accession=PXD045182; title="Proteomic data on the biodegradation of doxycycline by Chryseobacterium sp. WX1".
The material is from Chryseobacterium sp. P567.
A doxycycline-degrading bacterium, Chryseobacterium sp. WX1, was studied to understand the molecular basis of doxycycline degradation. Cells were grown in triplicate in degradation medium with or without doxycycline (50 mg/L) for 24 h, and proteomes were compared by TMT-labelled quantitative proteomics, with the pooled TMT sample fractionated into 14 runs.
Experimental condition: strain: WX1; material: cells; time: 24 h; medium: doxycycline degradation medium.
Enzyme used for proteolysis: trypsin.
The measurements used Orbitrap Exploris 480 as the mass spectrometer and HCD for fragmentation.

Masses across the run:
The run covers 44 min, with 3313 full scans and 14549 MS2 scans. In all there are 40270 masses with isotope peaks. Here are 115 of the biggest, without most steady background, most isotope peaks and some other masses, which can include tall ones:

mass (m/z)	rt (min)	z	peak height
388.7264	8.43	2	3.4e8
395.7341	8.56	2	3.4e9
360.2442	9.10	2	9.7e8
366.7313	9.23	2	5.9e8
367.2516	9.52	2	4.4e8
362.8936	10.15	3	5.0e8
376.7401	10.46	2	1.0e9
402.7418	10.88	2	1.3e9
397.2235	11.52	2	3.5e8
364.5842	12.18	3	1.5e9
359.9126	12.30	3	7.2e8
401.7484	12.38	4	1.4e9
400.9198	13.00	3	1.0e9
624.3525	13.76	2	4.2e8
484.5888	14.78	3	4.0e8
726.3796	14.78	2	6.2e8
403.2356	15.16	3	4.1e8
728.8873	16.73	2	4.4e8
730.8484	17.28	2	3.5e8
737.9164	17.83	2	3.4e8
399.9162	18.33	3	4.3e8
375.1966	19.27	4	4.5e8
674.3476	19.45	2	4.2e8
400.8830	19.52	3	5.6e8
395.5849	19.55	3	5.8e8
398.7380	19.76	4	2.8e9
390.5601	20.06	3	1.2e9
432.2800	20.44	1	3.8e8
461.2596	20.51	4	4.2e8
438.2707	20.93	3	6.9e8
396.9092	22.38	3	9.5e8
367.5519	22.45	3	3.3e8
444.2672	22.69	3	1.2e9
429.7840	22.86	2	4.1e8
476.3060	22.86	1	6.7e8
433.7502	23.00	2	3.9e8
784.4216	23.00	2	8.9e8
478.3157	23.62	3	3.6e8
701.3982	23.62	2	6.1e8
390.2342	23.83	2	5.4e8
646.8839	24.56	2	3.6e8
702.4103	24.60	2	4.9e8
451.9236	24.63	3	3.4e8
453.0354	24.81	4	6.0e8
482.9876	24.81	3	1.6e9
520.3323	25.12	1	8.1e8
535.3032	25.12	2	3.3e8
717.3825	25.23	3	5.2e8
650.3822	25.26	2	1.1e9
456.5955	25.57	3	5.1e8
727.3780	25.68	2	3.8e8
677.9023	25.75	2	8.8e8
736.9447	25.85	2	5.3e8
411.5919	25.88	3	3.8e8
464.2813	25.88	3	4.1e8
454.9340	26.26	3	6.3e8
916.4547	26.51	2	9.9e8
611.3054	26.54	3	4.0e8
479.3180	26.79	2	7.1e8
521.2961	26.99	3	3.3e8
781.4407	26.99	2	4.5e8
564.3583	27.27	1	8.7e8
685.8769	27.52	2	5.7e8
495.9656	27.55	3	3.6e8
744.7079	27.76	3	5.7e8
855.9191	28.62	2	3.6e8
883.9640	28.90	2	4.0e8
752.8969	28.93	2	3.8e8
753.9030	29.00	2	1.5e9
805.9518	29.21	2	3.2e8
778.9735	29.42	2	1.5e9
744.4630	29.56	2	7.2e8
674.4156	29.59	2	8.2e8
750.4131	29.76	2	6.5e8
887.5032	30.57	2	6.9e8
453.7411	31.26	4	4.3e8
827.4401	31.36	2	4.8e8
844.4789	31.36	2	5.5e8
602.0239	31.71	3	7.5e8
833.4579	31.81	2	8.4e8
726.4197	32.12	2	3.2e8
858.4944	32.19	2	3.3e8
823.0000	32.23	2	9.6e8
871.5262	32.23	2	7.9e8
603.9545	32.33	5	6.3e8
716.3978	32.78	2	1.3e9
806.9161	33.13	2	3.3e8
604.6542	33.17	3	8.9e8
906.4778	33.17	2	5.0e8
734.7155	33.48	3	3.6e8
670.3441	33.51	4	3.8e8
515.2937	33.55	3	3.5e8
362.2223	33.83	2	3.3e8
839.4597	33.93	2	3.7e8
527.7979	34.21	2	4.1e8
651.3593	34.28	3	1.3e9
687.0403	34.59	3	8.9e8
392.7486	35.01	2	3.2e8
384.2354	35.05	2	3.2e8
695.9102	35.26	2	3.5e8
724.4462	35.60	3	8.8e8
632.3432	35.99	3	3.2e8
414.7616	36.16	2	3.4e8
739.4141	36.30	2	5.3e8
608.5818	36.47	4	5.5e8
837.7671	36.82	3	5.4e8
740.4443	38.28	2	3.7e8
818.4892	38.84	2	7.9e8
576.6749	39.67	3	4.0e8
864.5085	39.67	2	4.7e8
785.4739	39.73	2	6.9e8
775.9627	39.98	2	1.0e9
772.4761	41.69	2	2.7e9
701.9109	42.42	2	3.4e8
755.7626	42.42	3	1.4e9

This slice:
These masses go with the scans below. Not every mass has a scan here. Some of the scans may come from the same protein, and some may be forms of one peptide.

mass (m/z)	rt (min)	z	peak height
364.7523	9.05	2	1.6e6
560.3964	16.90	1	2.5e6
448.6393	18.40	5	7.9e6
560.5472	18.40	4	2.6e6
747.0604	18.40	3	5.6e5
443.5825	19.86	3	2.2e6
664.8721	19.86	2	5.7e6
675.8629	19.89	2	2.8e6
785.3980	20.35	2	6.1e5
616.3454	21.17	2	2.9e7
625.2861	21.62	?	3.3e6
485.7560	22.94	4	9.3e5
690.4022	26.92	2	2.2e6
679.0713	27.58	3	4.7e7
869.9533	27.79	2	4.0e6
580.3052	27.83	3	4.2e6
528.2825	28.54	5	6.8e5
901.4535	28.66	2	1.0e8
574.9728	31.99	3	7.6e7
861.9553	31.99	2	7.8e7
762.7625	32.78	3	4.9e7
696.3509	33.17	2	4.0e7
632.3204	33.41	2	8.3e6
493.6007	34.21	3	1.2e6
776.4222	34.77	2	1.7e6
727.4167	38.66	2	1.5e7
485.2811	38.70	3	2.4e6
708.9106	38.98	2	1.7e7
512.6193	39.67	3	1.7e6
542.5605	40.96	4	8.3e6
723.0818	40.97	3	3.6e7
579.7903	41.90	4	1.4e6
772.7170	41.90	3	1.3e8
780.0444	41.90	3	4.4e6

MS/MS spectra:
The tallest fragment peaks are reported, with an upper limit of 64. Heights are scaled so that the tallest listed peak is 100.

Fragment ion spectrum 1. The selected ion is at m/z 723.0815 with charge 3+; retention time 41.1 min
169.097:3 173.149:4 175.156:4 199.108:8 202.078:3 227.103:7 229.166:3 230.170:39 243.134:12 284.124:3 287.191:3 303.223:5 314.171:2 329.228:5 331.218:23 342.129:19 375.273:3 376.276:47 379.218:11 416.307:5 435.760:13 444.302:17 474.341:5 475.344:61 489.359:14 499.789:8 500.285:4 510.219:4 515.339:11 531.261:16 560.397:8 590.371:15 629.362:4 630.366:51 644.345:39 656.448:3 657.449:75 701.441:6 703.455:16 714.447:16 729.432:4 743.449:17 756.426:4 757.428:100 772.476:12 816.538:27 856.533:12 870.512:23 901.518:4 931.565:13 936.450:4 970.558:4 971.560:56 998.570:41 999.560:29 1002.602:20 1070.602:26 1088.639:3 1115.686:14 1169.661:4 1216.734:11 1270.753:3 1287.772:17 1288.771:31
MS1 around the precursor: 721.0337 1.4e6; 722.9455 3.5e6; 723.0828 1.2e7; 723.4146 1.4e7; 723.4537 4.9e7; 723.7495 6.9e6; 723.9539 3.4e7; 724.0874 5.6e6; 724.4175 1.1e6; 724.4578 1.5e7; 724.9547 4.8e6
Proposed peptides:
* (tmt)-DADLLIEAVPEDPAIK(tmt) (prob. 99%)
Source protein: 3-hydroxyacyl-CoA dehydrogenase (EU348_03945, A0A411DJ02, Chryseobacterium indologenes)
Peak labels: 169.097 int. PA; 199.108 int. PE-CO; 227.103 int. PE; 230.170 intact tag; 243.134 int. IE; 284.124 int. DPA; 314.171 int. IEA; 329.228 y(4) 2+; 342.129 int. PED; 376.276 y(1); 489.359 y(2); 499.789 y(7) 2+; 510.219 int. PEDPA; 531.261 b(3); 560.397 y(3); 644.345 b(4); 657.449 y(4); 729.432 a(5); 757.428 b(5); 772.476 y(5); 870.512 b(6); 901.518 y(6); 971.560 a(7); 998.570 y(7); 999.560 b(7); 1070.602 b(8); 1169.661 b(9)

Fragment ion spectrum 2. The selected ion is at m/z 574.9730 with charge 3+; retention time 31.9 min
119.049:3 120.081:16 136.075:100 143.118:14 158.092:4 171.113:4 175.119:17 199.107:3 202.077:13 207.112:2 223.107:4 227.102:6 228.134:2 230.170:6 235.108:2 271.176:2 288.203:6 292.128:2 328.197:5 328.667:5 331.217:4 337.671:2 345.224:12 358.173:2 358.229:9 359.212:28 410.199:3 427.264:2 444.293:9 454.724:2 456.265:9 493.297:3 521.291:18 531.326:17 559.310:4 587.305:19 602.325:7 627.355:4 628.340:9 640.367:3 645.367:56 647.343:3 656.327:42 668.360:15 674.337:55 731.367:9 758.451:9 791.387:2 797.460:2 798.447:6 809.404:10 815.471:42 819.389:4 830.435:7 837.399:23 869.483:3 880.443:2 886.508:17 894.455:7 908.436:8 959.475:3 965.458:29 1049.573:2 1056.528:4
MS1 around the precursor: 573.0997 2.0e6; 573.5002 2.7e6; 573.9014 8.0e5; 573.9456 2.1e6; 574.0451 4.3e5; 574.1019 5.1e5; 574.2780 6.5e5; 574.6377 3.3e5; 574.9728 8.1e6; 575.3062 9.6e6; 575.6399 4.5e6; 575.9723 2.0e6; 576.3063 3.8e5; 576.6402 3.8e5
Proposed peptides:
* (tmt)-EPMSYAGINSVGLR (prob. 99%)
Source protein: Acyl-ACP--UDP-N-acetylglucosamine O-acyltransferase (AOB46_17845, A0A0N0ZTQ8, Chryseobacterium indologenes)
Peak labels: 136.075 Imm-Y; 143.118 int. GI-CO; 158.092 y(1)-NH3; 171.113 int. GI; 175.119 y(1); 207.112 int. YA-CO; 228.134 int. IN; 230.170 intact tag; 235.108 int. YA; 271.176 y(2)-NH3; 288.203 y(2); 292.128 int. YAG; 328.197 y(3)-NH3; 331.217 a(1); 345.224 y(3); 358.173 int. NSVG; 359.212 b(1); 427.264 y(4)-NH3; 444.293 y(4); 456.265 b(2); 531.326 y(5); 559.310 a(3); 587.305 b(3); 627.355 y(6)-H2O; 628.340 y(6)-NH3; 645.367 y(6); 656.327 b(4)-H2O; 674.337 b(4); 758.451 y(7); 797.460 y(8)-H2O; 798.447 y(8)-NH3; 809.404 a(5); 815.471 y(8); 819.389 b(5)-H2O; 837.399 b(5); 869.483 y(9)-NH3; 880.443 a(6); 886.508 y(9); 908.436 b(6); 965.458 b(7); 1049.573 y(10)

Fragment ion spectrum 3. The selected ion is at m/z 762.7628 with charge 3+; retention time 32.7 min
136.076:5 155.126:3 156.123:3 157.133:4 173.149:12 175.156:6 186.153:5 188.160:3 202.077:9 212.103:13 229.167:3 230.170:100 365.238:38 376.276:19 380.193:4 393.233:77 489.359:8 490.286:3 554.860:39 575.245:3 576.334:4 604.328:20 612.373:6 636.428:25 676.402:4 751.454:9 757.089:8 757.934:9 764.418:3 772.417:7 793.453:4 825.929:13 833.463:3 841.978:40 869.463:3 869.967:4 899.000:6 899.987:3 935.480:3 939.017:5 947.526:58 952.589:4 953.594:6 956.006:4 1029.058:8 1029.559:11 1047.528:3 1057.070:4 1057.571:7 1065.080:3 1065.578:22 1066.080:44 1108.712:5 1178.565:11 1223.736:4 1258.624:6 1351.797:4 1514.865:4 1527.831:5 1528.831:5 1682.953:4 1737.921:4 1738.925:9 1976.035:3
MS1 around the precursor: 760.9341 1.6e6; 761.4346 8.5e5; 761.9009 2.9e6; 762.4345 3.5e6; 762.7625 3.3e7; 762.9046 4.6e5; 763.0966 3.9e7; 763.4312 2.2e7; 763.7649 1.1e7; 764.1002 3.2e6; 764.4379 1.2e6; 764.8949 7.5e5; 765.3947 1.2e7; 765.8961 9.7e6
Proposed peptides:
* (tmt)-YPNPAYQDK(tmt)DFLK(tmt) (prob. 99%)
Source protein: 3-hydroxyacyl-CoA dehydrogenase (EU348_03945, A0A411DJ02, Chryseobacterium indologenes)
Peak labels: 136.076 Imm-Y; 212.103 int. PN; 230.170 intact tag; 365.238 a(1); 376.276 y(1); 380.193 int. PNPA; 393.233 b(1); 489.359 y(2); 490.286 b(2); 554.860 y(5) 2+; 575.245 int. PAYQD; 576.334 a(3); 604.328 b(3); 612.373 y(6) 2+; 636.428 y(3); 676.402 y(7) 2+; 751.454 y(4); 757.089 p-NH3 3+; 757.934 y(8) 2+; 764.418 int. YQDK(tmt); 772.417 b(5); 793.453 y(9) 2+; 825.929 b(10) 2+; 833.463 y(10)-NH3 2+; 841.978 y(10) 2+; 899.000 y(11) 2+; 935.480 b(6); 939.017 y(12)-NH3 2+; 947.526 y(12) 2+; 956.006 b(12) 2+; 1108.712 y(5); 1178.565 b(8); 1223.736 y(6); 1351.797 y(7); 1514.865 y(8); 1682.953 y(10)

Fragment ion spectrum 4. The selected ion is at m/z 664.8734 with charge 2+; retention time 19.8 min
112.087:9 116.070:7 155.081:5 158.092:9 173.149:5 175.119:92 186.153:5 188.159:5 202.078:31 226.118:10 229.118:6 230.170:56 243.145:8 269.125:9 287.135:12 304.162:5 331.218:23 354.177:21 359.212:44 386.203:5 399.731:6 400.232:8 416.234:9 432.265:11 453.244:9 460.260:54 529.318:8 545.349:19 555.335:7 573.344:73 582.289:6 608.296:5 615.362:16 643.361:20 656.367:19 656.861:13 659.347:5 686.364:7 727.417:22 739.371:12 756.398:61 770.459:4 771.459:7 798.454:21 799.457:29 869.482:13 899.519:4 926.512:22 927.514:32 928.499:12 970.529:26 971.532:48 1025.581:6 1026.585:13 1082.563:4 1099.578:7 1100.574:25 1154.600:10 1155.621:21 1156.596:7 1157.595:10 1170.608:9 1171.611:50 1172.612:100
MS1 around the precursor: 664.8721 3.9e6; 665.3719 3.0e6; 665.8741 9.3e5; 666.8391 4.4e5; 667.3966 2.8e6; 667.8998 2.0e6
Proposed peptides:
* (tmt)-ETLPGAQVER (prob. 99%)
Source protein: OmpA family protein (EU348_16820, A0A411DQU0, Chryseobacterium indologenes)
Peak labels: 112.087 Imm-R-NH3; 155.081 int. PG; 158.092 y(1)-NH3; 175.119 y(1); 226.118 int. PGA; 229.118 int. VE; 230.170 intact tag; 287.135 y(2)-NH3; 304.162 y(2); 331.218 a(1); 354.177 int. PGAQ; 359.212 b(1); 386.203 y(3)-NH3; 432.265 a(2); 453.244 int. PGAQV; 460.260 b(2); 545.349 a(3); 555.335 b(3)-H2O; 573.344 b(3); 582.289 int. PGAQVE; 659.347 y(6); 727.417 b(5); 739.371 y(7)-NH3; 756.398 y(7); 770.459 a(6); 798.454 b(6); 869.482 y(8); 926.512 b(7); 970.529 y(9); 1025.581 b(8)

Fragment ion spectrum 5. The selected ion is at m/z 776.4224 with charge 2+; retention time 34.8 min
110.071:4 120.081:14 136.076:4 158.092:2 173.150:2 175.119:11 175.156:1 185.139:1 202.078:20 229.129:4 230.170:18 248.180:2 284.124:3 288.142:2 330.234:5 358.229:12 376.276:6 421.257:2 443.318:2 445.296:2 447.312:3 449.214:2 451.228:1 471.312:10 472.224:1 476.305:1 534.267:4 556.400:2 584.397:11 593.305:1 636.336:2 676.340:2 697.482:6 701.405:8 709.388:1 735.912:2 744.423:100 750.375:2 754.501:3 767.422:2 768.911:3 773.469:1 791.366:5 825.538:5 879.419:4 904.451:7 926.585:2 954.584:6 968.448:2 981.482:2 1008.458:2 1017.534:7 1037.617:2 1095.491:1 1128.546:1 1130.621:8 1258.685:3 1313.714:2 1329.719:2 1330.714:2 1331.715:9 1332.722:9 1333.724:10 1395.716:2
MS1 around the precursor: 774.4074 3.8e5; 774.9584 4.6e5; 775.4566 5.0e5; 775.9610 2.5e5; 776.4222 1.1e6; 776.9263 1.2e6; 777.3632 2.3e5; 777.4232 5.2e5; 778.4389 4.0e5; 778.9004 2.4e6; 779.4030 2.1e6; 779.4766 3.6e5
Proposed peptides:
* (tmt)-QLILGAEM(ox)FER (prob. 50%)
* (tmt)-QIILGAEM(ox)FER (prob. 50%)
The I/L forms fit the peaks equally well.
Source protein: Iron-regulated protein (EU348_08915, A0A411DLT8, Chryseobacterium indologenes)
Peak labels under the best match: 120.081 Imm-F; 158.092 y(1)-NH3; 175.119 y(1); 230.170 intact tag; 330.234 a(1); 358.229 b(1); 443.318 a(2); 451.228 y(3); 471.312 b(2); 534.267 y(4)-CH4SO; 556.400 a(3); 584.397 b(3); 697.482 b(4); 744.423 p-CH4SO 2+; 754.501 b(5); 767.422 p-H2O 2+; 791.366 y(7)-CH4SO; 825.538 b(6); 904.451 y(8)-CH4SO; 926.585 a(7); 954.584 b(7); 968.448 y(8); 1017.534 y(9)-CH4SO; 1037.617 b(8)-CH4SO; 1130.621 y(10)-CH4SO

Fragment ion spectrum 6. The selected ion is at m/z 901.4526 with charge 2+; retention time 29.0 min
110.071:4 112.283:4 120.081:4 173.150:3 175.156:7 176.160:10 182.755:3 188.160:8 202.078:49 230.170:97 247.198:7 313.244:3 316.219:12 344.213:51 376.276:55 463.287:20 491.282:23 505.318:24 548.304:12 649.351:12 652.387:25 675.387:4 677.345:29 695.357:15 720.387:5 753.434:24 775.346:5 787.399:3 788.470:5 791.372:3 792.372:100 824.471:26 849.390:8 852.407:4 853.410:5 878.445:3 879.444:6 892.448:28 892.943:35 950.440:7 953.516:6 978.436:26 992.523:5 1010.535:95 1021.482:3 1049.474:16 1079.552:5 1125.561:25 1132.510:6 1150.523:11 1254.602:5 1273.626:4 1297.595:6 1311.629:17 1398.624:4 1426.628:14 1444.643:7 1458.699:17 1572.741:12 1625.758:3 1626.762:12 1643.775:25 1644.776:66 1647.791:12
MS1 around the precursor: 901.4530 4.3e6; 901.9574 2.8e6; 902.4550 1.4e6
Proposed peptides:
* (tmt)-NFGEN(deam)GEATFEK(tmt) (prob. 99%)
Source protein: DNA-binding protein (AOB46_18945, A0A0N0ZV13, Chryseobacterium indologenes)
Peak labels: 120.081 Imm-F; 230.170 intact tag; 316.219 a(1); 344.213 b(1); 376.276 y(1); 463.287 a(2); 491.282 b(2); 505.318 y(2); 548.304 b(3); 649.351 a(4); 652.387 y(3); 677.345 b(4); 753.434 y(4); 775.346 b(5)-NH3; 792.372 b(5); 824.471 y(5); 849.390 b(6); 892.448 p-H2O 2+; 892.943 p-NH3 2+; 950.440 a(7); 953.516 y(6); 978.436 b(7); 992.523 y(7)-H2O; 1010.535 y(7); 1021.482 a(8); 1049.474 b(8); 1125.561 y(8); 1132.510 b(9)-H2O; 1150.523 b(9); 1254.602 y(9); 1297.595 b(10); 1311.629 y(10); 1426.628 b(11); 1458.699 y(11)

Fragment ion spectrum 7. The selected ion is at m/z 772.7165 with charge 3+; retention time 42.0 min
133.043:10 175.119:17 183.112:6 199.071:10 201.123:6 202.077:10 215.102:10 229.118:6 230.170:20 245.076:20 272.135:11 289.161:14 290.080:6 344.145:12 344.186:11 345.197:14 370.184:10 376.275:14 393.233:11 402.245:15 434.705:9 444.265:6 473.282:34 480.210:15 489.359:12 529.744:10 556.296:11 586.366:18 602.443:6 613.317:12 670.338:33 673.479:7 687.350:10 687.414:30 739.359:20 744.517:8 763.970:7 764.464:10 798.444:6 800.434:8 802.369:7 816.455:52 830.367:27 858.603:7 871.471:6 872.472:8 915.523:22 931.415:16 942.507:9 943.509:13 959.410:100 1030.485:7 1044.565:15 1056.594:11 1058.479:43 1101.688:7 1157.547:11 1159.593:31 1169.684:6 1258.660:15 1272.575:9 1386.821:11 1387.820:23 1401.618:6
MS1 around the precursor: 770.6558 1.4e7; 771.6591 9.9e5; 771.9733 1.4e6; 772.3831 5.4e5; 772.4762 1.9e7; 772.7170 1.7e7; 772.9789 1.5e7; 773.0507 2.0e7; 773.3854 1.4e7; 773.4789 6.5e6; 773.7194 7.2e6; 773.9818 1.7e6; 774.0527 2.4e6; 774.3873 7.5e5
Proposed peptides:
* (tmt)-YYGGC(cam)EVVDEVETLAINR (prob. 99%)
Source protein: Serine hydroxymethyltransferase (glyA, A0A411DJR3, Chryseobacterium indologenes)
Peak labels: 133.043 Imm-C(cam); 175.119 y(1); 201.123 int. EV-CO; 215.102 int. VD; 229.118 int. EV; 230.170 intact tag; 245.076 int. DE; 272.135 y(2)-NH3; 289.161 y(2); 290.080 int. C(cam)E; 344.145 int. VDE; 393.233 b(1); 402.245 y(3); 473.282 y(4); 556.296 b(2); 586.366 y(5); 613.317 b(3); 670.338 b(4); 687.414 y(6); 798.444 y(7)-H2O; 802.369 a(5); 816.455 y(7); 830.367 b(5); 915.523 y(8); 931.415 a(6); 959.410 b(6); 1030.485 a(7); 1044.565 y(9); 1058.479 b(7); 1157.547 b(8); 1159.593 y(10); 1258.660 y(11); 1272.575 b(9); 1401.618 b(10)
Apparently also in the isolation window: (tmt)-DVNELAAILK(tmt), charge 2, m/z 772.47; its peaks: 376.275 y(1); 444.265 b(2); 489.359 y(2); 602.443 y(3); 673.479 y(4); 687.350 b(4); 744.517 y(5); 800.434 b(5); 871.471 b(6); 942.507 b(7)

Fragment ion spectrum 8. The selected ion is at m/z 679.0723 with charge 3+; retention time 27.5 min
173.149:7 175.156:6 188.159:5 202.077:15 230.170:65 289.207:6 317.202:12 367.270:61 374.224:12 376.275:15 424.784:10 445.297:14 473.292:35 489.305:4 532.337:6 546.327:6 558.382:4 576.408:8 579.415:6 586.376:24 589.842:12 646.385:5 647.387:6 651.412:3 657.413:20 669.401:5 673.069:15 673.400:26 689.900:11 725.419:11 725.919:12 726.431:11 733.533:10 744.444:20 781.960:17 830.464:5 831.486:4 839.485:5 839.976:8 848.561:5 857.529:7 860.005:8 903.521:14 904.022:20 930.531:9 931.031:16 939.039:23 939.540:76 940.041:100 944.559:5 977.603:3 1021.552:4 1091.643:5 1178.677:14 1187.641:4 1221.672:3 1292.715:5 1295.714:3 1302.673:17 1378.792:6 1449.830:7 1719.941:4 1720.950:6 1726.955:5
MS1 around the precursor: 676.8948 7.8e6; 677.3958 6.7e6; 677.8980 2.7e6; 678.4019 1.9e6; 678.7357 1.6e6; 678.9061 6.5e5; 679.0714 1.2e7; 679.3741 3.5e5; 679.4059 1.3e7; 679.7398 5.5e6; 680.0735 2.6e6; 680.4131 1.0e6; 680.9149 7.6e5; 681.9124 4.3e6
Proposed peptides:
* (tmt)-SGVIASISNEDK(tmt)K(tmt) (prob. 99%)
Source protein: GMP synthase [glutamine-hydrolyzing] (guaA, A0A411DM04, Chryseobacterium indologenes)
Peak labels: 230.170 intact tag; 289.207 a(1); 317.202 b(1); 367.270 y(2) 2+; 374.224 b(2); 376.275 y(1); 424.784 y(3) 2+; 445.297 a(3); 473.292 b(3); 489.305 y(4) 2+; 546.327 y(5) 2+; 558.382 a(4); 586.376 b(4); 589.842 y(6) 2+; 646.385 y(7) 2+; 657.413 b(5); 673.069 p-H2O 3+; 673.400 p-NH3 3+; 689.900 y(8) 2+; 725.419 y(9) 2+; 725.919 y(9) 2+ M+1; 726.431 b(6)-H2O; 733.533 y(2); 744.444 b(6); 781.960 y(10) 2+; 830.464 b(12) 2+; 848.561 y(3); 857.529 b(7); 860.005 y(12) 2+; 944.559 b(8); 977.603 y(4); 1091.643 y(5); 1178.677 y(6); 1187.641 b(10); 1302.673 b(11); 1378.792 y(8); 1449.830 y(9)

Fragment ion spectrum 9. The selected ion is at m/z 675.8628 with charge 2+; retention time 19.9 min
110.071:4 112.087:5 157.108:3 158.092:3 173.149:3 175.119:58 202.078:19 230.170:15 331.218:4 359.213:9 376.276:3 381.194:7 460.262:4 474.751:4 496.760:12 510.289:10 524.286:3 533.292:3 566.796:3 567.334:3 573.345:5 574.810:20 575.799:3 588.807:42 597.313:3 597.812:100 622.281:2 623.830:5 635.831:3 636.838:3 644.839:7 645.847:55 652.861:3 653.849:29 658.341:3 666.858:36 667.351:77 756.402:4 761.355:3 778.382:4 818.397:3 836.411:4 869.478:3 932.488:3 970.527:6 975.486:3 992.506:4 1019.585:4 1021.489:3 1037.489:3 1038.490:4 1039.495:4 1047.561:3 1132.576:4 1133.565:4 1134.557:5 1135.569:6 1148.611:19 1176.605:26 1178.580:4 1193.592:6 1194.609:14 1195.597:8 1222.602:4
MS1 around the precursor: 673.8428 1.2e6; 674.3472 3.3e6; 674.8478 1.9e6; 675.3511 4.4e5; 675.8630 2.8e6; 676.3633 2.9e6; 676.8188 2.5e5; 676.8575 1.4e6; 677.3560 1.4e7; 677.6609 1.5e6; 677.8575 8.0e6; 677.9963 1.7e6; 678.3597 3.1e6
Proposed peptides: unknown

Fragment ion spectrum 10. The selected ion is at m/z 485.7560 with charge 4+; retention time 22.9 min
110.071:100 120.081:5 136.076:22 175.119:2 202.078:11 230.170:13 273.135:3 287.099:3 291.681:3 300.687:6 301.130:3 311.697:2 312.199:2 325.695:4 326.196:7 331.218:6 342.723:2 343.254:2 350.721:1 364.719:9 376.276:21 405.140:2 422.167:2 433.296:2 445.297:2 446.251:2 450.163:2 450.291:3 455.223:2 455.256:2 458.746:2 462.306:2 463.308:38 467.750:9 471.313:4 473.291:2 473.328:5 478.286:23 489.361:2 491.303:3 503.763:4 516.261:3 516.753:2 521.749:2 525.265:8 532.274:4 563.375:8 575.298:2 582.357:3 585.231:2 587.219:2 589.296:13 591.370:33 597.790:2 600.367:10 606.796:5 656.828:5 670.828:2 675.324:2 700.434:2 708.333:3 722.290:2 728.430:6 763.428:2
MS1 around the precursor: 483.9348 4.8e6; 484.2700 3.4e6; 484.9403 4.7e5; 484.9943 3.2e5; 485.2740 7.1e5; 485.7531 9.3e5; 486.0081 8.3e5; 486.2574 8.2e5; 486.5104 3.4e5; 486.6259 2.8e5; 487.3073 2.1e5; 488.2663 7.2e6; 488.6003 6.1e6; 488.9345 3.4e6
Proposed peptides:
* (tmt)-TFIHYN(deam)GNYHSK(tmt) (prob. 99%)
Source protein: Iron-regulated protein (EU348_08915, A0A411DLT8, Chryseobacterium indologenes)
Peak labels: 110.071 Imm-H; 120.081 Imm-F; 136.076 Imm-Y; 230.170 intact tag; 273.135 int. HY-CO; 287.099 int. N(deam)GN; 291.681 y(3)-H2O 2+; 300.687 y(3) 2+; 301.130 int. HY; 331.218 b(1); 364.719 b(4) 2+; 376.276 y(1); 445.297 y(2)-H2O; 446.251 b(5) 2+; 450.163 int. YN(deam)GN; 450.291 a(2); 458.746 y(6)-H2O 2+; 463.308 y(2); 467.750 y(6) 2+; 478.286 b(2); 503.763 b(6) 2+; 516.261 y(7)-H2O 2+; 516.753 y(7)-NH3 2+; 525.265 y(7) 2+; 532.274 b(7) 2+; 563.375 a(3); 582.357 y(3)-H2O; 589.296 b(8) 2+; 591.370 b(3); 597.790 y(8)-H2O 2+; 600.367 y(3); 606.796 y(8) 2+; 670.828 b(9) 2+; 675.324 y(9) 2+; 700.434 a(4); 728.430 b(4); 763.428 y(4)

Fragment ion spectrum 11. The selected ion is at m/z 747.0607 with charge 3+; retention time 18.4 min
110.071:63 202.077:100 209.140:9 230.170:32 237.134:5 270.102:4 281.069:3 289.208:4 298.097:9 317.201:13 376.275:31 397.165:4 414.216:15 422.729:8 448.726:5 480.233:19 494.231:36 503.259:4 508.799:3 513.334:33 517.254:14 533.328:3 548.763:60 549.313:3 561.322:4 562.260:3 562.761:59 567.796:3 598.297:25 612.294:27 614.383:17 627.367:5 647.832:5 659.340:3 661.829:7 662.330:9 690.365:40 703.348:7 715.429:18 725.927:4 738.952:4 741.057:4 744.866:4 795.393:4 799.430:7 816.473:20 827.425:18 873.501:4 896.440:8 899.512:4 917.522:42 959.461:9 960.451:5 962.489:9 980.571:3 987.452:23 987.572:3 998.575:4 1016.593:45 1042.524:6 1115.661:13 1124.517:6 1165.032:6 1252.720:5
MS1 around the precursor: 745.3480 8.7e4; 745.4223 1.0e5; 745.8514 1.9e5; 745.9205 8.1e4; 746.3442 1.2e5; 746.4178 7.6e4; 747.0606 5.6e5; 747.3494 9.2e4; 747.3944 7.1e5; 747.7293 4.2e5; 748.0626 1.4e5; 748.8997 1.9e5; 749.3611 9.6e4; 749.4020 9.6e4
Proposed peptides:
* (tmt)-SPFEHC(cam)HVVTTTTHK(tmt) (prob. 99%)
Source protein: Serine hydroxymethyltransferase (glyA, A0A411DJR3, Chryseobacterium indologenes)
Peak labels: 110.071 Imm-H; 209.140 int. HV-CO; 230.170 intact tag; 237.134 int. HV; 270.102 int. HC(cam)-CO; 289.208 a(1); 298.097 int. HC(cam); 317.201 b(1); 376.275 y(1); 397.165 int. C(cam)HV; 414.216 b(5) 2+; 494.231 b(6) 2+; 508.799 y(7) 2+; 513.334 y(2); 533.328 a(3); 561.322 b(3); 562.761 b(7) 2+; 612.294 b(8) 2+; 614.383 y(3); 661.829 b(9) 2+; 662.330 b(9) 2+ M+1; 690.365 b(4); 703.348 b(10)-H2O 2+; 715.429 y(4); 741.057 p-H2O 3+; 799.430 a(5); 816.473 y(5); 827.425 b(5); 899.512 y(6)-H2O; 917.522 y(6); 959.461 a(6); 987.452 b(6); 998.575 y(7)-H2O; 1016.593 y(7); 1115.661 y(8); 1124.517 b(7); 1252.720 y(9)

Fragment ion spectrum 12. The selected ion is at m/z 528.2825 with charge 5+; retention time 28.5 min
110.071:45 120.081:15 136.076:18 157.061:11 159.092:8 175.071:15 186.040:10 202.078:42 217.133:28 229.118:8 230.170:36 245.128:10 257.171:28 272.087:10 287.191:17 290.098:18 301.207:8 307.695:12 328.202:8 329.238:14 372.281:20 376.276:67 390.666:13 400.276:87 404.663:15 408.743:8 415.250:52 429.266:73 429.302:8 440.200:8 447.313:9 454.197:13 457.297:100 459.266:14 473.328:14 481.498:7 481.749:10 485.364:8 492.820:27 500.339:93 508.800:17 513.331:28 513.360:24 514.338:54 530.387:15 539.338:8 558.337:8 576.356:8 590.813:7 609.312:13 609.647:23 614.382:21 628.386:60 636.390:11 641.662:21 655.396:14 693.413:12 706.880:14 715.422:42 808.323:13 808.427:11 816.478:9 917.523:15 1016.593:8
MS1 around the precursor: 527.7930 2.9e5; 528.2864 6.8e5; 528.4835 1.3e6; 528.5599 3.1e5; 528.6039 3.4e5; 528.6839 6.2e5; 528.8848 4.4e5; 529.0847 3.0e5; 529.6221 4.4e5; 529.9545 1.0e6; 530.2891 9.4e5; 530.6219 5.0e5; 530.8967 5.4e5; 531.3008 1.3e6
Compared with scan 11, this peptide measures about 398.22 Da heavier. Recurring here: scan 11's y(1), y(2), y(3), y(5), y(6), y(7) and y(7) 2+. Shifted by that mass: that scan's b(1) to 715.422 (b(5) here).
Proposed peptides:
* (tmt)-GLLN(deam)SPFEHC(cam)HVVTTTTHK(tmt) (prob. 98%)
Source protein: Serine hydroxymethyltransferase (glyA, A0A411DJR3, Chryseobacterium indologenes)
Peak labels: 110.071 Imm-H; 120.081 Imm-F; 217.133 int. PF-CO; 229.118 int. LN(deam); 230.170 intact tag; 245.128 int. PF; 257.171 y(2) 2+; 287.191 b(1); 307.695 y(3) 2+; 372.281 a(2); 376.276 y(1); 400.276 b(2); 408.743 y(5) 2+; 459.266 y(6) 2+; 485.364 a(3); 508.800 y(7) 2+; 513.331 y(2); 513.360 b(3); 558.337 y(8) 2+; 609.312 y(13) 3+; 609.647 y(13) 3+ M+1; 614.382 y(3); 628.386 b(4); 641.662 b(15) 3+; 706.880 y(10) 2+; 715.422 b(5); 808.323 int. PFEHC(cam)H; 816.478 y(5); 917.523 y(6); 1016.593 y(7)

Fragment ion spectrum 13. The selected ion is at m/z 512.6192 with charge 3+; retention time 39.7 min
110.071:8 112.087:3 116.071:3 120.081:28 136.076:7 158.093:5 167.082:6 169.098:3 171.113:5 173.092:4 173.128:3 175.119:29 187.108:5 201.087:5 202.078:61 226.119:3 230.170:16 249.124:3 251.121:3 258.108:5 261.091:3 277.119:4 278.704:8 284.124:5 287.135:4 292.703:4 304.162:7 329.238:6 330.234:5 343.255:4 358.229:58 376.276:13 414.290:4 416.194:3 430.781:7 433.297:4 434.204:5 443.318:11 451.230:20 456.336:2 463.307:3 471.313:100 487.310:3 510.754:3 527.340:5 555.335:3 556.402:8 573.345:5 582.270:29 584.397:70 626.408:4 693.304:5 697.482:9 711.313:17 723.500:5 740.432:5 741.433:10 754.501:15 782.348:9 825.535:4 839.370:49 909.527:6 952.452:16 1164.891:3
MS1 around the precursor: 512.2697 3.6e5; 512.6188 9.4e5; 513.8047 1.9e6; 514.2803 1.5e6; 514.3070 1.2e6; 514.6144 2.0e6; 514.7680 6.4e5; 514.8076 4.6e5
Proposed peptides:
* (tmt)-QLILGAEMFER (prob. 50%)
* (tmt)-QIILGAEMFER (prob. 50%)
The I/L forms fit the peaks equally well.
Source protein: Iron-regulated protein (EU348_08915, A0A411DLT8, Chryseobacterium indologenes)
Peak labels under the best match: 112.087 Imm-R-NH3; 120.081 Imm-F; 158.093 y(1)-NH3; 171.113 int. LG; 173.092 int. AE-CO; 175.119 y(1); 201.087 int. AE; 226.119 y(3) 2+; 230.170 intact tag; 249.124 int. FE-CO; 258.108 int. GAE; 261.091 int. EM; 277.119 int. FE; 287.135 y(2)-NH3; 304.162 y(2); 330.234 a(1); 358.229 b(1); 434.204 y(3)-NH3; 443.318 a(2); 451.230 y(3); 471.313 b(2); 556.402 a(3); 582.270 y(4); 584.397 b(3); 693.304 y(5)-H2O; 697.482 b(4); 711.313 y(5); 754.501 b(5); 782.348 y(6); 825.535 b(6); 839.370 y(7); 952.452 y(8)

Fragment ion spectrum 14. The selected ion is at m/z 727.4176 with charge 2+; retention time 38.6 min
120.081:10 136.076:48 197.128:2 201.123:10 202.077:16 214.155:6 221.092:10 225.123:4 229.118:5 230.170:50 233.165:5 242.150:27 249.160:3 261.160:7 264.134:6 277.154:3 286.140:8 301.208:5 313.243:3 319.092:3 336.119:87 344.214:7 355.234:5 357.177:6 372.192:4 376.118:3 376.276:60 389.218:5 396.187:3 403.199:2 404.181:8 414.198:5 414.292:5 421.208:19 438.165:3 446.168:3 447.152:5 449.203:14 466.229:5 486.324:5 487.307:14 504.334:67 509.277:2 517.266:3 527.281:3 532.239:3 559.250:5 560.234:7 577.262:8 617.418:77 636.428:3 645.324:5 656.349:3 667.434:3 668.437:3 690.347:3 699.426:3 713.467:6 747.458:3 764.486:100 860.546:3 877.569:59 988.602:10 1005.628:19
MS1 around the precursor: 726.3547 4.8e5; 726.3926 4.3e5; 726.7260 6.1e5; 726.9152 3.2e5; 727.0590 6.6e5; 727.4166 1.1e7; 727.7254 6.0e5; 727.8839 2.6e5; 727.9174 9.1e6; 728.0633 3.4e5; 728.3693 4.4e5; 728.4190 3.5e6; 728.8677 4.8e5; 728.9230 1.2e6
Proposed peptides:
* YGDLQLFLQK(tmt) (prob. 99%)
Source protein: ATP-dependent zinc metalloprotease FtsH (hflB, A0A411DRB5, Chryseobacterium indologenes)
Peak labels: 120.081 Imm-F; 136.076 Imm-Y; 201.123 int. DL-CO; 214.155 int. LQ-CO; 221.092 b(2); 229.118 int. DL; 230.170 intact tag; 233.165 int. LF-CO; 242.150 int. LQ; 261.160 int. LF; 286.140 int. GDL; 336.119 b(3); 355.234 int. LQL; 357.177 int. DLQ; 376.276 y(1); 389.218 int. QLF; 414.198 int. GDLQ; 421.208 a(4); 449.203 b(4); 486.324 y(2)-H2O; 487.307 y(2)-NH3; 504.334 y(2); 559.250 b(5)-H2O; 560.234 b(5)-NH3; 577.262 b(5); 617.418 y(3); 690.347 b(6); 747.458 y(4)-NH3; 764.486 y(4); 860.546 y(5)-NH3; 877.569 y(5); 988.602 y(6)-NH3; 1005.628 y(6)

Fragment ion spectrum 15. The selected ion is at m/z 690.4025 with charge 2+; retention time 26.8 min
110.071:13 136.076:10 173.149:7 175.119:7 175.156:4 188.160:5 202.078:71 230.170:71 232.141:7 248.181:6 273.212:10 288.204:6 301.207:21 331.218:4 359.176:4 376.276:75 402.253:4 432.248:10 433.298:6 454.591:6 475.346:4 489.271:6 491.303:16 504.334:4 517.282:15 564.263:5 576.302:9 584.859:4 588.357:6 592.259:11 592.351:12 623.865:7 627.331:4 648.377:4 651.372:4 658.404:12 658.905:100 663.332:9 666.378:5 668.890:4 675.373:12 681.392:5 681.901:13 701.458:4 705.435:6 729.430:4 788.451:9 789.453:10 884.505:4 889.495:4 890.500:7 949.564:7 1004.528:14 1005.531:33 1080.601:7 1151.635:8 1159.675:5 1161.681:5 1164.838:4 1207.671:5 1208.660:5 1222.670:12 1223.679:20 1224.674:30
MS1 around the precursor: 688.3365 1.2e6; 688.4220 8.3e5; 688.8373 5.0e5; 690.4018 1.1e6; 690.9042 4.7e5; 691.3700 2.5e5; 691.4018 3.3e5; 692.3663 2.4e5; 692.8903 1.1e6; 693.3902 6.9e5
Proposed peptides:
* (tmt)-AMGSVLTN(deam)K(tmt) (prob. 99%)
Source protein: Serine hydroxymethyltransferase (glyA, A0A411DJR3, Chryseobacterium indologenes)
Peak labels: 230.170 intact tag; 273.212 a(1); 301.207 b(1); 376.276 y(1); 432.248 b(2); 489.271 b(3); 491.303 y(2); 576.302 b(4); 592.351 y(3); 675.373 b(5); 681.392 p-H2O 2+; 705.435 y(4); 788.451 b(6); 889.495 b(7); 1004.528 b(8)

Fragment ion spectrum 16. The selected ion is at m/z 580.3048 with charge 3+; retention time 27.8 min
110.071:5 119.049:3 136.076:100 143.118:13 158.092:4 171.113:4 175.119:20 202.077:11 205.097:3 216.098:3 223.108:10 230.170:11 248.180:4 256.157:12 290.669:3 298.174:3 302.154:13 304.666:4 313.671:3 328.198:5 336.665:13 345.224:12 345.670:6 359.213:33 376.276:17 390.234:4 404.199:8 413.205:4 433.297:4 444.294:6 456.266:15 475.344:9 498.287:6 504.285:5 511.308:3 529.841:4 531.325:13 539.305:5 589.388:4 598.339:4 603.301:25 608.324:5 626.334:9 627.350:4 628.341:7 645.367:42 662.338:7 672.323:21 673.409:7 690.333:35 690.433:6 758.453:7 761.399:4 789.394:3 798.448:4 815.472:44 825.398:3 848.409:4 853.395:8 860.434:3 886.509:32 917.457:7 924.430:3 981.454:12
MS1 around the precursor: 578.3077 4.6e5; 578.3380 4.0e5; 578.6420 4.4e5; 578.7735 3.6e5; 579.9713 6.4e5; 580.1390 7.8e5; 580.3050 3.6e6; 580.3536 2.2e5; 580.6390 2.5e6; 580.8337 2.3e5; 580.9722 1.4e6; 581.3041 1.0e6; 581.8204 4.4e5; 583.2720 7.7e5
Against scan 2, the neutral mass is about 16.00 Da heavier. Recurring here: scan 2's y(1), y(3), y(4), y(5), y(6), y(7), y(8) and y(9). Shifted by that mass: scan 2's b(3) to 603.301, b(4) to 690.333, b(5) to 853.395, b(6) to 924.430, b(7) to 981.454.
Proposed peptides:
* (tmt)-EPM(ox)SYAGINSVGLR (prob. 99%)
Source protein: Acyl-ACP--UDP-N-acetylglucosamine O-acyltransferase (AOB46_17845, A0A0N0ZTQ8, Chryseobacterium indologenes)
Peak labels: 136.076 Imm-Y; 143.118 int. GI-CO; 158.092 y(1)-NH3; 171.113 int. GI; 175.119 y(1); 230.170 intact tag; 328.198 y(3)-NH3; 345.224 y(3); 359.213 b(1); 444.294 y(4); 456.266 b(2); 531.325 y(5); 539.305 b(3)-CH4SO; 603.301 b(3); 626.334 b(4)-CH4SO; 628.341 y(6)-NH3; 645.367 y(6); 662.338 a(4); 672.323 b(4)-H2O; 690.333 b(4); 758.453 y(7); 789.394 b(5)-CH4SO; 798.448 y(8)-NH3; 815.472 y(8); 825.398 a(5); 853.395 b(5); 860.434 b(6)-CH4SO; 886.509 y(9); 917.457 b(7)-CH4SO; 924.430 b(6); 981.454 b(7)

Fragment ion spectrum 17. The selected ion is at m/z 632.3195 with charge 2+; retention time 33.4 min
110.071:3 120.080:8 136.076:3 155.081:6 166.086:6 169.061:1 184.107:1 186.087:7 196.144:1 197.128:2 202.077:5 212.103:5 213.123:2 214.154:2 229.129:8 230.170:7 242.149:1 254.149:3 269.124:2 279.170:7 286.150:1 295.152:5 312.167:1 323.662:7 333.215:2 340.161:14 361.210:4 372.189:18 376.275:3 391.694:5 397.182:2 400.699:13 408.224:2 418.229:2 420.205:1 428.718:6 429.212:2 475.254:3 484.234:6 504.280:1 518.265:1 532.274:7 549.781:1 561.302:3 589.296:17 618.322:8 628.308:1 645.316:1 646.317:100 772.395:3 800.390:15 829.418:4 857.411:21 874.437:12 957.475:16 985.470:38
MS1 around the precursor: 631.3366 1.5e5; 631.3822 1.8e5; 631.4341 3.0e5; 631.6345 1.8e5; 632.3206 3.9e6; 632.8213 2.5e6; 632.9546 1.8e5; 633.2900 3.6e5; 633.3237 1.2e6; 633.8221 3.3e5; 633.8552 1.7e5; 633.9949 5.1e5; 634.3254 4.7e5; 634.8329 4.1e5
Proposed peptides:
* (tmt)-MGGGGGPGGQIF (prob. 99%)
Source protein: ATP-dependent zinc metalloprotease FtsH (hflB, A0A411DRB5, Chryseobacterium indologenes)
Peak labels: 120.080 Imm-F; 155.081 int. GP; 166.086 y(1); 186.087 int. GQ; 212.103 int. GGP; 214.154 int. QI-CO; 230.170 intact tag; 242.149 int. QI; 269.124 int. GGGP; 279.170 y(2); 333.215 a(1); 340.161 int. PGGQ; 361.210 b(1); 418.229 b(2); 475.254 b(3); 504.280 a(4); 532.274 b(4); 561.302 a(5); 589.296 b(5); 618.322 y(6); 628.308 b(6)-H2O; 646.317 b(6); 772.395 a(8); 800.390 b(8); 829.418 a(9); 857.411 b(9); 957.475 a(10); 985.470 b(10)

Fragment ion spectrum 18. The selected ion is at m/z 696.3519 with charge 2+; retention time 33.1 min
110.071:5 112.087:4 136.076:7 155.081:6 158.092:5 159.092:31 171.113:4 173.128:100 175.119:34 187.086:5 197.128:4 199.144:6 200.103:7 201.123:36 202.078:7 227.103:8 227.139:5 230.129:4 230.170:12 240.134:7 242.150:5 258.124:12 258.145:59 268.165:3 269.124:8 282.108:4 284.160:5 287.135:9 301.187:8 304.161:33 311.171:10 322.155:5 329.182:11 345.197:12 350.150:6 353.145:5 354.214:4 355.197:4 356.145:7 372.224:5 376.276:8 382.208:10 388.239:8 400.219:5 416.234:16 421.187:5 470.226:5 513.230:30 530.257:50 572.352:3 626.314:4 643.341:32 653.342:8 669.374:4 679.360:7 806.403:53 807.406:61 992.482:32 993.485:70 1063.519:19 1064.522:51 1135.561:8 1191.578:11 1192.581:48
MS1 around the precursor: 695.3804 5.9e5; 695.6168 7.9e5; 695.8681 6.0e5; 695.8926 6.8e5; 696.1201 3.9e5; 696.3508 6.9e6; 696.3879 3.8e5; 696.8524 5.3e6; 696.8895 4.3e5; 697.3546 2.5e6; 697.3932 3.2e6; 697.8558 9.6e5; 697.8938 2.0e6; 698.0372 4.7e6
Proposed peptides:
* SLGAAWYLPEER (prob. 99%)
Source protein: ATP-dependent zinc metalloprotease FtsH (hflB, A0A411DRB5, Chryseobacterium indologenes)
Peak labels: 112.087 Imm-R-NH3; 136.076 Imm-Y; 158.092 y(1)-NH3; 159.092 Imm-W; 171.113 int. LG; 173.128 a(2); 175.119 y(1); 200.103 int. GAA; 201.123 b(2); 227.103 int. PE; 230.129 int. AW-CO; 240.134 b(3)-H2O; 242.150 int. LGA; 258.124 int. AW; 258.145 b(3); 287.135 y(2)-NH3; 301.187 a(4); 304.161 y(2); 311.171 b(4)-H2O; 322.155 int. WY-CO; 329.182 b(4); 350.150 int. WY; 356.145 int. PEE; 372.224 a(5); 382.208 b(5)-H2O; 400.219 b(5); 421.187 int. AWY; 513.230 y(4)-NH3; 530.257 y(4); 626.314 y(5)-NH3; 643.341 y(5); 806.403 y(6); 992.482 y(7); 1063.519 y(8); 1191.578 y(10)

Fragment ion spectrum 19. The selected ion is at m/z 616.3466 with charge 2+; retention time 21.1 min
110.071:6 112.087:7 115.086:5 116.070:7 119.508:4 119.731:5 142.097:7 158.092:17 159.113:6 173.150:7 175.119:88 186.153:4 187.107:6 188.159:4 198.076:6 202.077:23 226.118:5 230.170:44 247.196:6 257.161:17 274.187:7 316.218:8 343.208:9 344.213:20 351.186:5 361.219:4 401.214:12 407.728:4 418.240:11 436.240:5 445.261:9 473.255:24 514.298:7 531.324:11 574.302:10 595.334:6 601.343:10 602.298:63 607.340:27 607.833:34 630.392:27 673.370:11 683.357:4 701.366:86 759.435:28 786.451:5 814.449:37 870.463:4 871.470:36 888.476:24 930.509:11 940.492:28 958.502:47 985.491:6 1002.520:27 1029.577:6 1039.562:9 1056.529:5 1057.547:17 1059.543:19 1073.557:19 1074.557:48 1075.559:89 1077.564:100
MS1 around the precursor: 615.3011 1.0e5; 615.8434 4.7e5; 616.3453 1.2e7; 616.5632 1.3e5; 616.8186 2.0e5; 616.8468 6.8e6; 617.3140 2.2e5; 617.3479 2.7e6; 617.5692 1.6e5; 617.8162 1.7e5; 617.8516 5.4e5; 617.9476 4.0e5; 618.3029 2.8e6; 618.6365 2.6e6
Proposed peptides:
* (tmt)-NEEVLGSVR (prob. 99%)
Source protein: Serine hydroxymethyltransferase (glyA, A0A411DJR3, Chryseobacterium indologenes)
Peak labels: 112.087 Imm-R-NH3; 158.092 y(1)-NH3; 159.113 int. SV-CO; 175.119 y(1); 187.107 int. SV; 230.170 intact tag; 257.161 y(2)-NH3; 274.187 y(2); 316.218 a(1); 343.208 y(3)-H2O; 344.213 b(1); 361.219 y(3); 401.214 y(4)-NH3; 418.240 y(4); 445.261 a(2); 473.255 b(2); 514.298 y(5)-NH3; 531.324 y(5); 574.302 a(3); 602.298 b(3); 607.340 p-H2O 2+; 607.833 p-NH3 2+; 630.392 y(6); 673.370 a(4); 683.357 b(4)-H2O; 701.366 b(4); 759.435 y(7); 786.451 a(5); 814.449 b(5); 870.463 y(8)-H2O; 871.470 b(6); 888.476 y(8); 930.509 a(7); 940.492 b(7)-H2O; 958.502 b(7); 1039.562 b(8)-H2O

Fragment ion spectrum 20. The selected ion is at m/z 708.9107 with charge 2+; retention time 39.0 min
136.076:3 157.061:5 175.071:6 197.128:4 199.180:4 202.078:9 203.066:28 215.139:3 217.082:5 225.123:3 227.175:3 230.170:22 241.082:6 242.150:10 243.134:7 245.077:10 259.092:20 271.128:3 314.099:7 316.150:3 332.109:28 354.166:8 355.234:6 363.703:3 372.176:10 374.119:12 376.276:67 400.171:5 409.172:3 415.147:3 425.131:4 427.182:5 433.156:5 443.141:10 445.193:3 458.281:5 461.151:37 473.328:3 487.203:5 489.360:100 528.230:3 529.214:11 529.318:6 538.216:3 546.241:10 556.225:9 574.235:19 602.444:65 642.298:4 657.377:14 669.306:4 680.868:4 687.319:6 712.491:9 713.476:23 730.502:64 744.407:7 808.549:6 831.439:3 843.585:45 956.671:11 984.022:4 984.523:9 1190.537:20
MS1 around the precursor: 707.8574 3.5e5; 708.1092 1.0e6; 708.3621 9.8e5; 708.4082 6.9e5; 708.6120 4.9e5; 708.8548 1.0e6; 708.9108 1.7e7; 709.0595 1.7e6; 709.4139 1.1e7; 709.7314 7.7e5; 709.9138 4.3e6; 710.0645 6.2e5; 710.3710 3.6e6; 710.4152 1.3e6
Proposed peptides:
* SDEELLQILK(tmt) (prob. 99%)
Source protein: Glutamate--tRNA ligase (gltX, A0A411DTX1, Chryseobacterium indologenes)
Peak labels: 175.071 a(2); 199.180 int. LL-CO; 203.066 b(2); 215.139 int. EL-CO; 217.082 int. DE-CO; 225.123 int. EL-H2O; 227.175 int. LL; 230.170 intact tag; 241.082 int. EE-H2O; 242.150 int. LQ; 243.134 int. EL; 245.077 int. DE; 259.092 int. EE; 314.099 b(3)-H2O; 332.109 b(3); 354.166 int. EEL-H2O; 355.234 int. LLQ; 372.176 int. EEL; 374.119 int. DEE; 376.276 y(1); 433.156 a(4); 443.141 b(4)-H2O; 461.151 b(4); 487.203 int. DEEL; 489.360 y(2); 546.241 a(5); 556.225 b(5)-H2O; 574.235 b(5); 602.444 y(3); 669.306 b(6)-H2O; 687.319 b(6); 712.491 y(4)-H2O; 713.476 y(4)-NH3; 730.502 y(4); 843.585 y(5); 956.671 y(6)

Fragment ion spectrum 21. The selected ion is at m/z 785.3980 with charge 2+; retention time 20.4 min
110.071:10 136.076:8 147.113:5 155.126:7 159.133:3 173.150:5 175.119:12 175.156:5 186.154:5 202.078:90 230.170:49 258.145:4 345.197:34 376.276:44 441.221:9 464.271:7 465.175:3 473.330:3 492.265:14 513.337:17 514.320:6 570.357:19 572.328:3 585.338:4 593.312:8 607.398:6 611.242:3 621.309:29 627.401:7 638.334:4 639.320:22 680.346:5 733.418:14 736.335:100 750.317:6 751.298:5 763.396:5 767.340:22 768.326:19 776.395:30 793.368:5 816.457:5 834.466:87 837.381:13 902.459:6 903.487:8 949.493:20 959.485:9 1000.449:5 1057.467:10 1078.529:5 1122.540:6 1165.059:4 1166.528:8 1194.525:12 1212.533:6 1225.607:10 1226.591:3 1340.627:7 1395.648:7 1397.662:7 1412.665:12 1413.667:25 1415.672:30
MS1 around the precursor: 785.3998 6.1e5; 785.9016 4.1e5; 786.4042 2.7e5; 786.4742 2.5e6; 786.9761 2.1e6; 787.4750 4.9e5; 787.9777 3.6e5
Proposed peptides:
* (tmt)-DFEN(deam)TYGHK(tmt) (prob. 99%)
Source protein: Serine hydroxymethyltransferase (glyA, A0A411DJR3, Chryseobacterium indologenes)
Peak labels: 110.071 Imm-H; 136.076 Imm-Y; 230.170 intact tag; 345.197 b(1); 376.276 y(1); 464.271 a(2); 492.265 b(2); 513.337 y(2); 570.357 y(3); 593.312 a(3); 621.309 b(3); 733.418 y(4); 736.335 b(4); 776.395 p-H2O 2+; 816.457 y(5)-H2O; 834.466 y(5); 837.381 b(5); 949.493 y(6); 1000.449 b(6); 1057.467 b(7); 1078.529 y(7); 1166.528 a(8); 1194.525 b(8); 1225.607 y(8)

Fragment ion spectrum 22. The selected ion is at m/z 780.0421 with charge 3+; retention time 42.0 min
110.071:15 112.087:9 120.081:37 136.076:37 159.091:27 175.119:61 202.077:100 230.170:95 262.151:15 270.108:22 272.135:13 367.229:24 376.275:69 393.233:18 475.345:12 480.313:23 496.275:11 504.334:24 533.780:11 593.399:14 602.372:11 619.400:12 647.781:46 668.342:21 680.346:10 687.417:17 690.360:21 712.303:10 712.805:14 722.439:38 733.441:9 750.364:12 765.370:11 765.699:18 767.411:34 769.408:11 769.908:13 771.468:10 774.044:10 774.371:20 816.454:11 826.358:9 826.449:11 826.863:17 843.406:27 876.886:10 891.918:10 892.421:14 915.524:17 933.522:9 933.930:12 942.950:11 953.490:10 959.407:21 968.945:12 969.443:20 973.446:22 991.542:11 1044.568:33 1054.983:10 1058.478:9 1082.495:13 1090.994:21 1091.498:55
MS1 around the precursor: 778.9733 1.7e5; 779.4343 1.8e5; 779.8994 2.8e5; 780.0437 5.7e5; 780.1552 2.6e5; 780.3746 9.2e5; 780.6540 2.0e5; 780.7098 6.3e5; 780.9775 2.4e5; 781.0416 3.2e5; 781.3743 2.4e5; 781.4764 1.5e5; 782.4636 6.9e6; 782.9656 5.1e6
Compared with scan 7, this peptide measures about 21.98 Da heavier. Recurring here: scan 7's b(1), b(6), b(7), y(1), y(6), y(7), y(8) and y(9).
Proposed peptides:
* (tmt)-YYGGC(cam)EVVDEVETLAINR, carrying a sodium ion in place of a proton (+21.982 Da) at an undetermined site (prob. 90%)
Source protein: Serine hydroxymethyltransferase (glyA, A0A411DJR3, Chryseobacterium indologenes)
Peak labels: 112.087 Imm-R-NH3; 136.076 Imm-Y; 175.119 y(1); 230.170 intact tag; 272.135 y(2)-NH3; 393.233 b(1); 687.417 y(6); 690.360 y(12) 2+; 774.044 p-H2O 3+; 774.371 p-NH3 3+; 816.454 y(7); 891.918 y(16) 2+; 892.421 y(16) 2+ M+1; 915.524 y(8); 959.407 b(6); 973.446 y(17) 2+; 1044.568 y(9); 1058.478 b(7)

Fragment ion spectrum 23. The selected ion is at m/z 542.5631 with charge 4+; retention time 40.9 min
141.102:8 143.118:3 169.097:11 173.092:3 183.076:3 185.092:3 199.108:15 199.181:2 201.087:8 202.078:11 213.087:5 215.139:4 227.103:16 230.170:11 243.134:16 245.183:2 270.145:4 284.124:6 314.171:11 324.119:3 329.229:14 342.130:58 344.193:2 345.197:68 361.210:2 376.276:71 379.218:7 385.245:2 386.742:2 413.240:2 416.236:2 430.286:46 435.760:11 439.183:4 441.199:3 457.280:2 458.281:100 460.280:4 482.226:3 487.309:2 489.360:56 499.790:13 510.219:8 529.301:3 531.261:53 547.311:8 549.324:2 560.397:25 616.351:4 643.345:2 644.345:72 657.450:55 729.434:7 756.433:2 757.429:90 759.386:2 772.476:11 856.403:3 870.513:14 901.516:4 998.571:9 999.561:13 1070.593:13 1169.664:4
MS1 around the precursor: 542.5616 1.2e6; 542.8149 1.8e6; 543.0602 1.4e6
Same neutral mass as scan 1, in a different charge state and at about the same time. Shared peaks include scan 1's y(2), y(3), y(4), y(4) 2+, y(5), y(6), y(7) and y(7) 2+.
Proposed peptides:
* (tmt)-DADLLIEAVPEDPAIK(tmt) (prob. 99%)
Source protein: 3-hydroxyacyl-CoA dehydrogenase (EU348_03945, A0A411DJ02, Chryseobacterium indologenes)
Peak labels: 141.102 int. PA-CO; 169.097 int. PA; 173.092 int. EA-CO; 183.076 int. EA-H2O; 185.092 int. DP-CO; 199.108 int. PE-CO; 201.087 int. EA; 213.087 int. DP; 215.139 int. IE-CO; 227.103 int. PE; 230.170 intact tag; 243.134 int. IE; 245.183 y(2) 2+; 284.124 int. DPA; 314.171 int. IEA; 324.119 int. PED-H2O; 329.229 y(4) 2+; 342.130 int. PED; 345.197 b(1); 376.276 y(1); 386.742 y(5) 2+; 413.240 int. ADLL; 416.236 b(2); 439.183 int. PEDP; 441.199 int. VPED; 489.360 y(2); 499.790 y(7) 2+; 510.219 int. PEDPA; 531.261 b(3); 549.324 y(8) 2+; 560.397 y(3); 616.351 a(4); 644.345 b(4); 657.450 y(4); 729.434 a(5); 757.429 b(5); 772.476 y(5); 870.513 b(6); 901.516 y(6); 998.571 y(7); 999.561 b(7); 1070.593 b(8); 1169.664 b(9)

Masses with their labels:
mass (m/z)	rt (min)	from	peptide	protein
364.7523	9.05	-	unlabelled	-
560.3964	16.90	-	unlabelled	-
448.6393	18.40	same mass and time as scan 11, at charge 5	(tmt)-SPFEHC(cam)HVVTTTTHK(tmt)	glyA
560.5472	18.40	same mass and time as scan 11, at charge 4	(tmt)-SPFEHC(cam)HVVTTTTHK(tmt)	glyA
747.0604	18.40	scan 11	(tmt)-SPFEHC(cam)HVVTTTTHK(tmt)	glyA
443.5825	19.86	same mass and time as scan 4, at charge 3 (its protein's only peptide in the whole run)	(tmt)-ETLPGAQVER	OmpA family protein (A0A411DQU0) (rests on one peptide)
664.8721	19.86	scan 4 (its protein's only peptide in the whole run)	(tmt)-ETLPGAQVER	OmpA family protein (A0A411DQU0) (rests on one peptide)
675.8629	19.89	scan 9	unlabelled	-
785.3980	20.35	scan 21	(tmt)-DFEN(deam)TYGHK(tmt)	glyA
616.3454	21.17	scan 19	(tmt)-NEEVLGSVR	glyA
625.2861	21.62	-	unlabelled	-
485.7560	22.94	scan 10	(tmt)-TFIHYN(deam)GNYHSK(tmt)	Iron-regulated protein (A0A411DLT8)
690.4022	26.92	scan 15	(tmt)-AMGSVLTN(deam)K(tmt)	glyA
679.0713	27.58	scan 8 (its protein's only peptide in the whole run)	(tmt)-SGVIASISNEDK(tmt)K(tmt)	guaA (rests on one peptide)
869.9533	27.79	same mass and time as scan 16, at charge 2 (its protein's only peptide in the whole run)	(tmt)-EPM(ox)SYAGINSVGLR	Acyl-ACP--UDP-N-acetylglucosamine O-acyltransferase (A0A0N0ZTQ8) (rests on one peptide)
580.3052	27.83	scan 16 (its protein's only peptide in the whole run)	(tmt)-EPM(ox)SYAGINSVGLR	Acyl-ACP--UDP-N-acetylglucosamine O-acyltransferase (A0A0N0ZTQ8) (rests on one peptide)
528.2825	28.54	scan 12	(tmt)-GLLN(deam)SPFEHC(cam)HVVTTTTHK(tmt)	glyA
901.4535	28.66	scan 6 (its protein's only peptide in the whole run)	(tmt)-NFGEN(deam)GEATFEK(tmt)	DNA-binding protein (A0A0N0ZV13) (rests on one peptide)
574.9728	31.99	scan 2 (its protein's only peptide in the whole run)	(tmt)-EPMSYAGINSVGLR	Acyl-ACP--UDP-N-acetylglucosamine O-acyltransferase (A0A0N0ZTQ8) (rests on one peptide)
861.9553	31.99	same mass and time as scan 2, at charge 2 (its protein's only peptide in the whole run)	(tmt)-EPMSYAGINSVGLR	Acyl-ACP--UDP-N-acetylglucosamine O-acyltransferase (A0A0N0ZTQ8) (rests on one peptide)
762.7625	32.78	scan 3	(tmt)-YPNPAYQDK(tmt)DFLK(tmt)	3-hydroxyacyl-CoA dehydrogenase (A0A411DJ02)
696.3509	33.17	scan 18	SLGAAWYLPEER	hflB
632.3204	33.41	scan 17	(tmt)-MGGGGGPGGQIF	hflB
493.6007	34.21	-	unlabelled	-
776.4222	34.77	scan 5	(tmt)-QLILGAEM(ox)FER (I or L uncertain)	Iron-regulated protein (A0A411DLT8)
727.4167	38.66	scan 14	YGDLQLFLQK(tmt)	hflB
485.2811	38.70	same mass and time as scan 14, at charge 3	YGDLQLFLQK(tmt)	hflB
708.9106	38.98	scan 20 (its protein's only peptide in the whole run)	SDEELLQILK(tmt)	gltX (rests on one peptide)
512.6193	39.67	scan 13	(tmt)-QLILGAEMFER (I or L uncertain)	Iron-regulated protein (A0A411DLT8)
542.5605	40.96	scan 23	(tmt)-DADLLIEAVPEDPAIK(tmt)	3-hydroxyacyl-CoA dehydrogenase (A0A411DJ02)
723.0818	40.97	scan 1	(tmt)-DADLLIEAVPEDPAIK(tmt)	3-hydroxyacyl-CoA dehydrogenase (A0A411DJ02)
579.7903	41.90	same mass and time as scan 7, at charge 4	(tmt)-YYGGC(cam)EVVDEVETLAINR	glyA
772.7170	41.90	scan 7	(tmt)-YYGGC(cam)EVVDEVETLAINR	glyA
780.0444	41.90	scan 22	(tmt)-YYGGC(cam)EVVDEVETLAINR and a sodium ion in place of a proton (+21.982 Da), position not fixed by the fragments	glyA

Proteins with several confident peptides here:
- Scans 1, 3 and 23: 2 peptides of 3-hydroxyacyl-CoA dehydrogenase (EU348_03945, A0A411DJ02, Chryseobacterium indologenes). These scans cover residues 83-98 and 286-298 of its 298 residues.
- Scans 5, 10 and 13: 2 peptides of Iron-regulated protein (EU348_08915, A0A411DLT8, Chryseobacterium indologenes). These scans cover residues 78-88 and 224-235 of its 290 residues.
- Scans 7, 11, 12, 15, 19, 21 and 22: 6 peptides of Serine hydroxymethyltransferase (glyA, A0A411DJR3, Chryseobacterium indologenes). These scans cover residues 35-43, 53-70, 201-219, 234-242 and 398-406 of its 421 residues.
- Scans 14, 17 and 18: 3 peptides of ATP-dependent zinc metalloprotease FtsH (hflB, A0A411DRB5, Chryseobacterium indologenes). These scans cover residues 98-107, 156-167 and 479-490 of its 673 residues.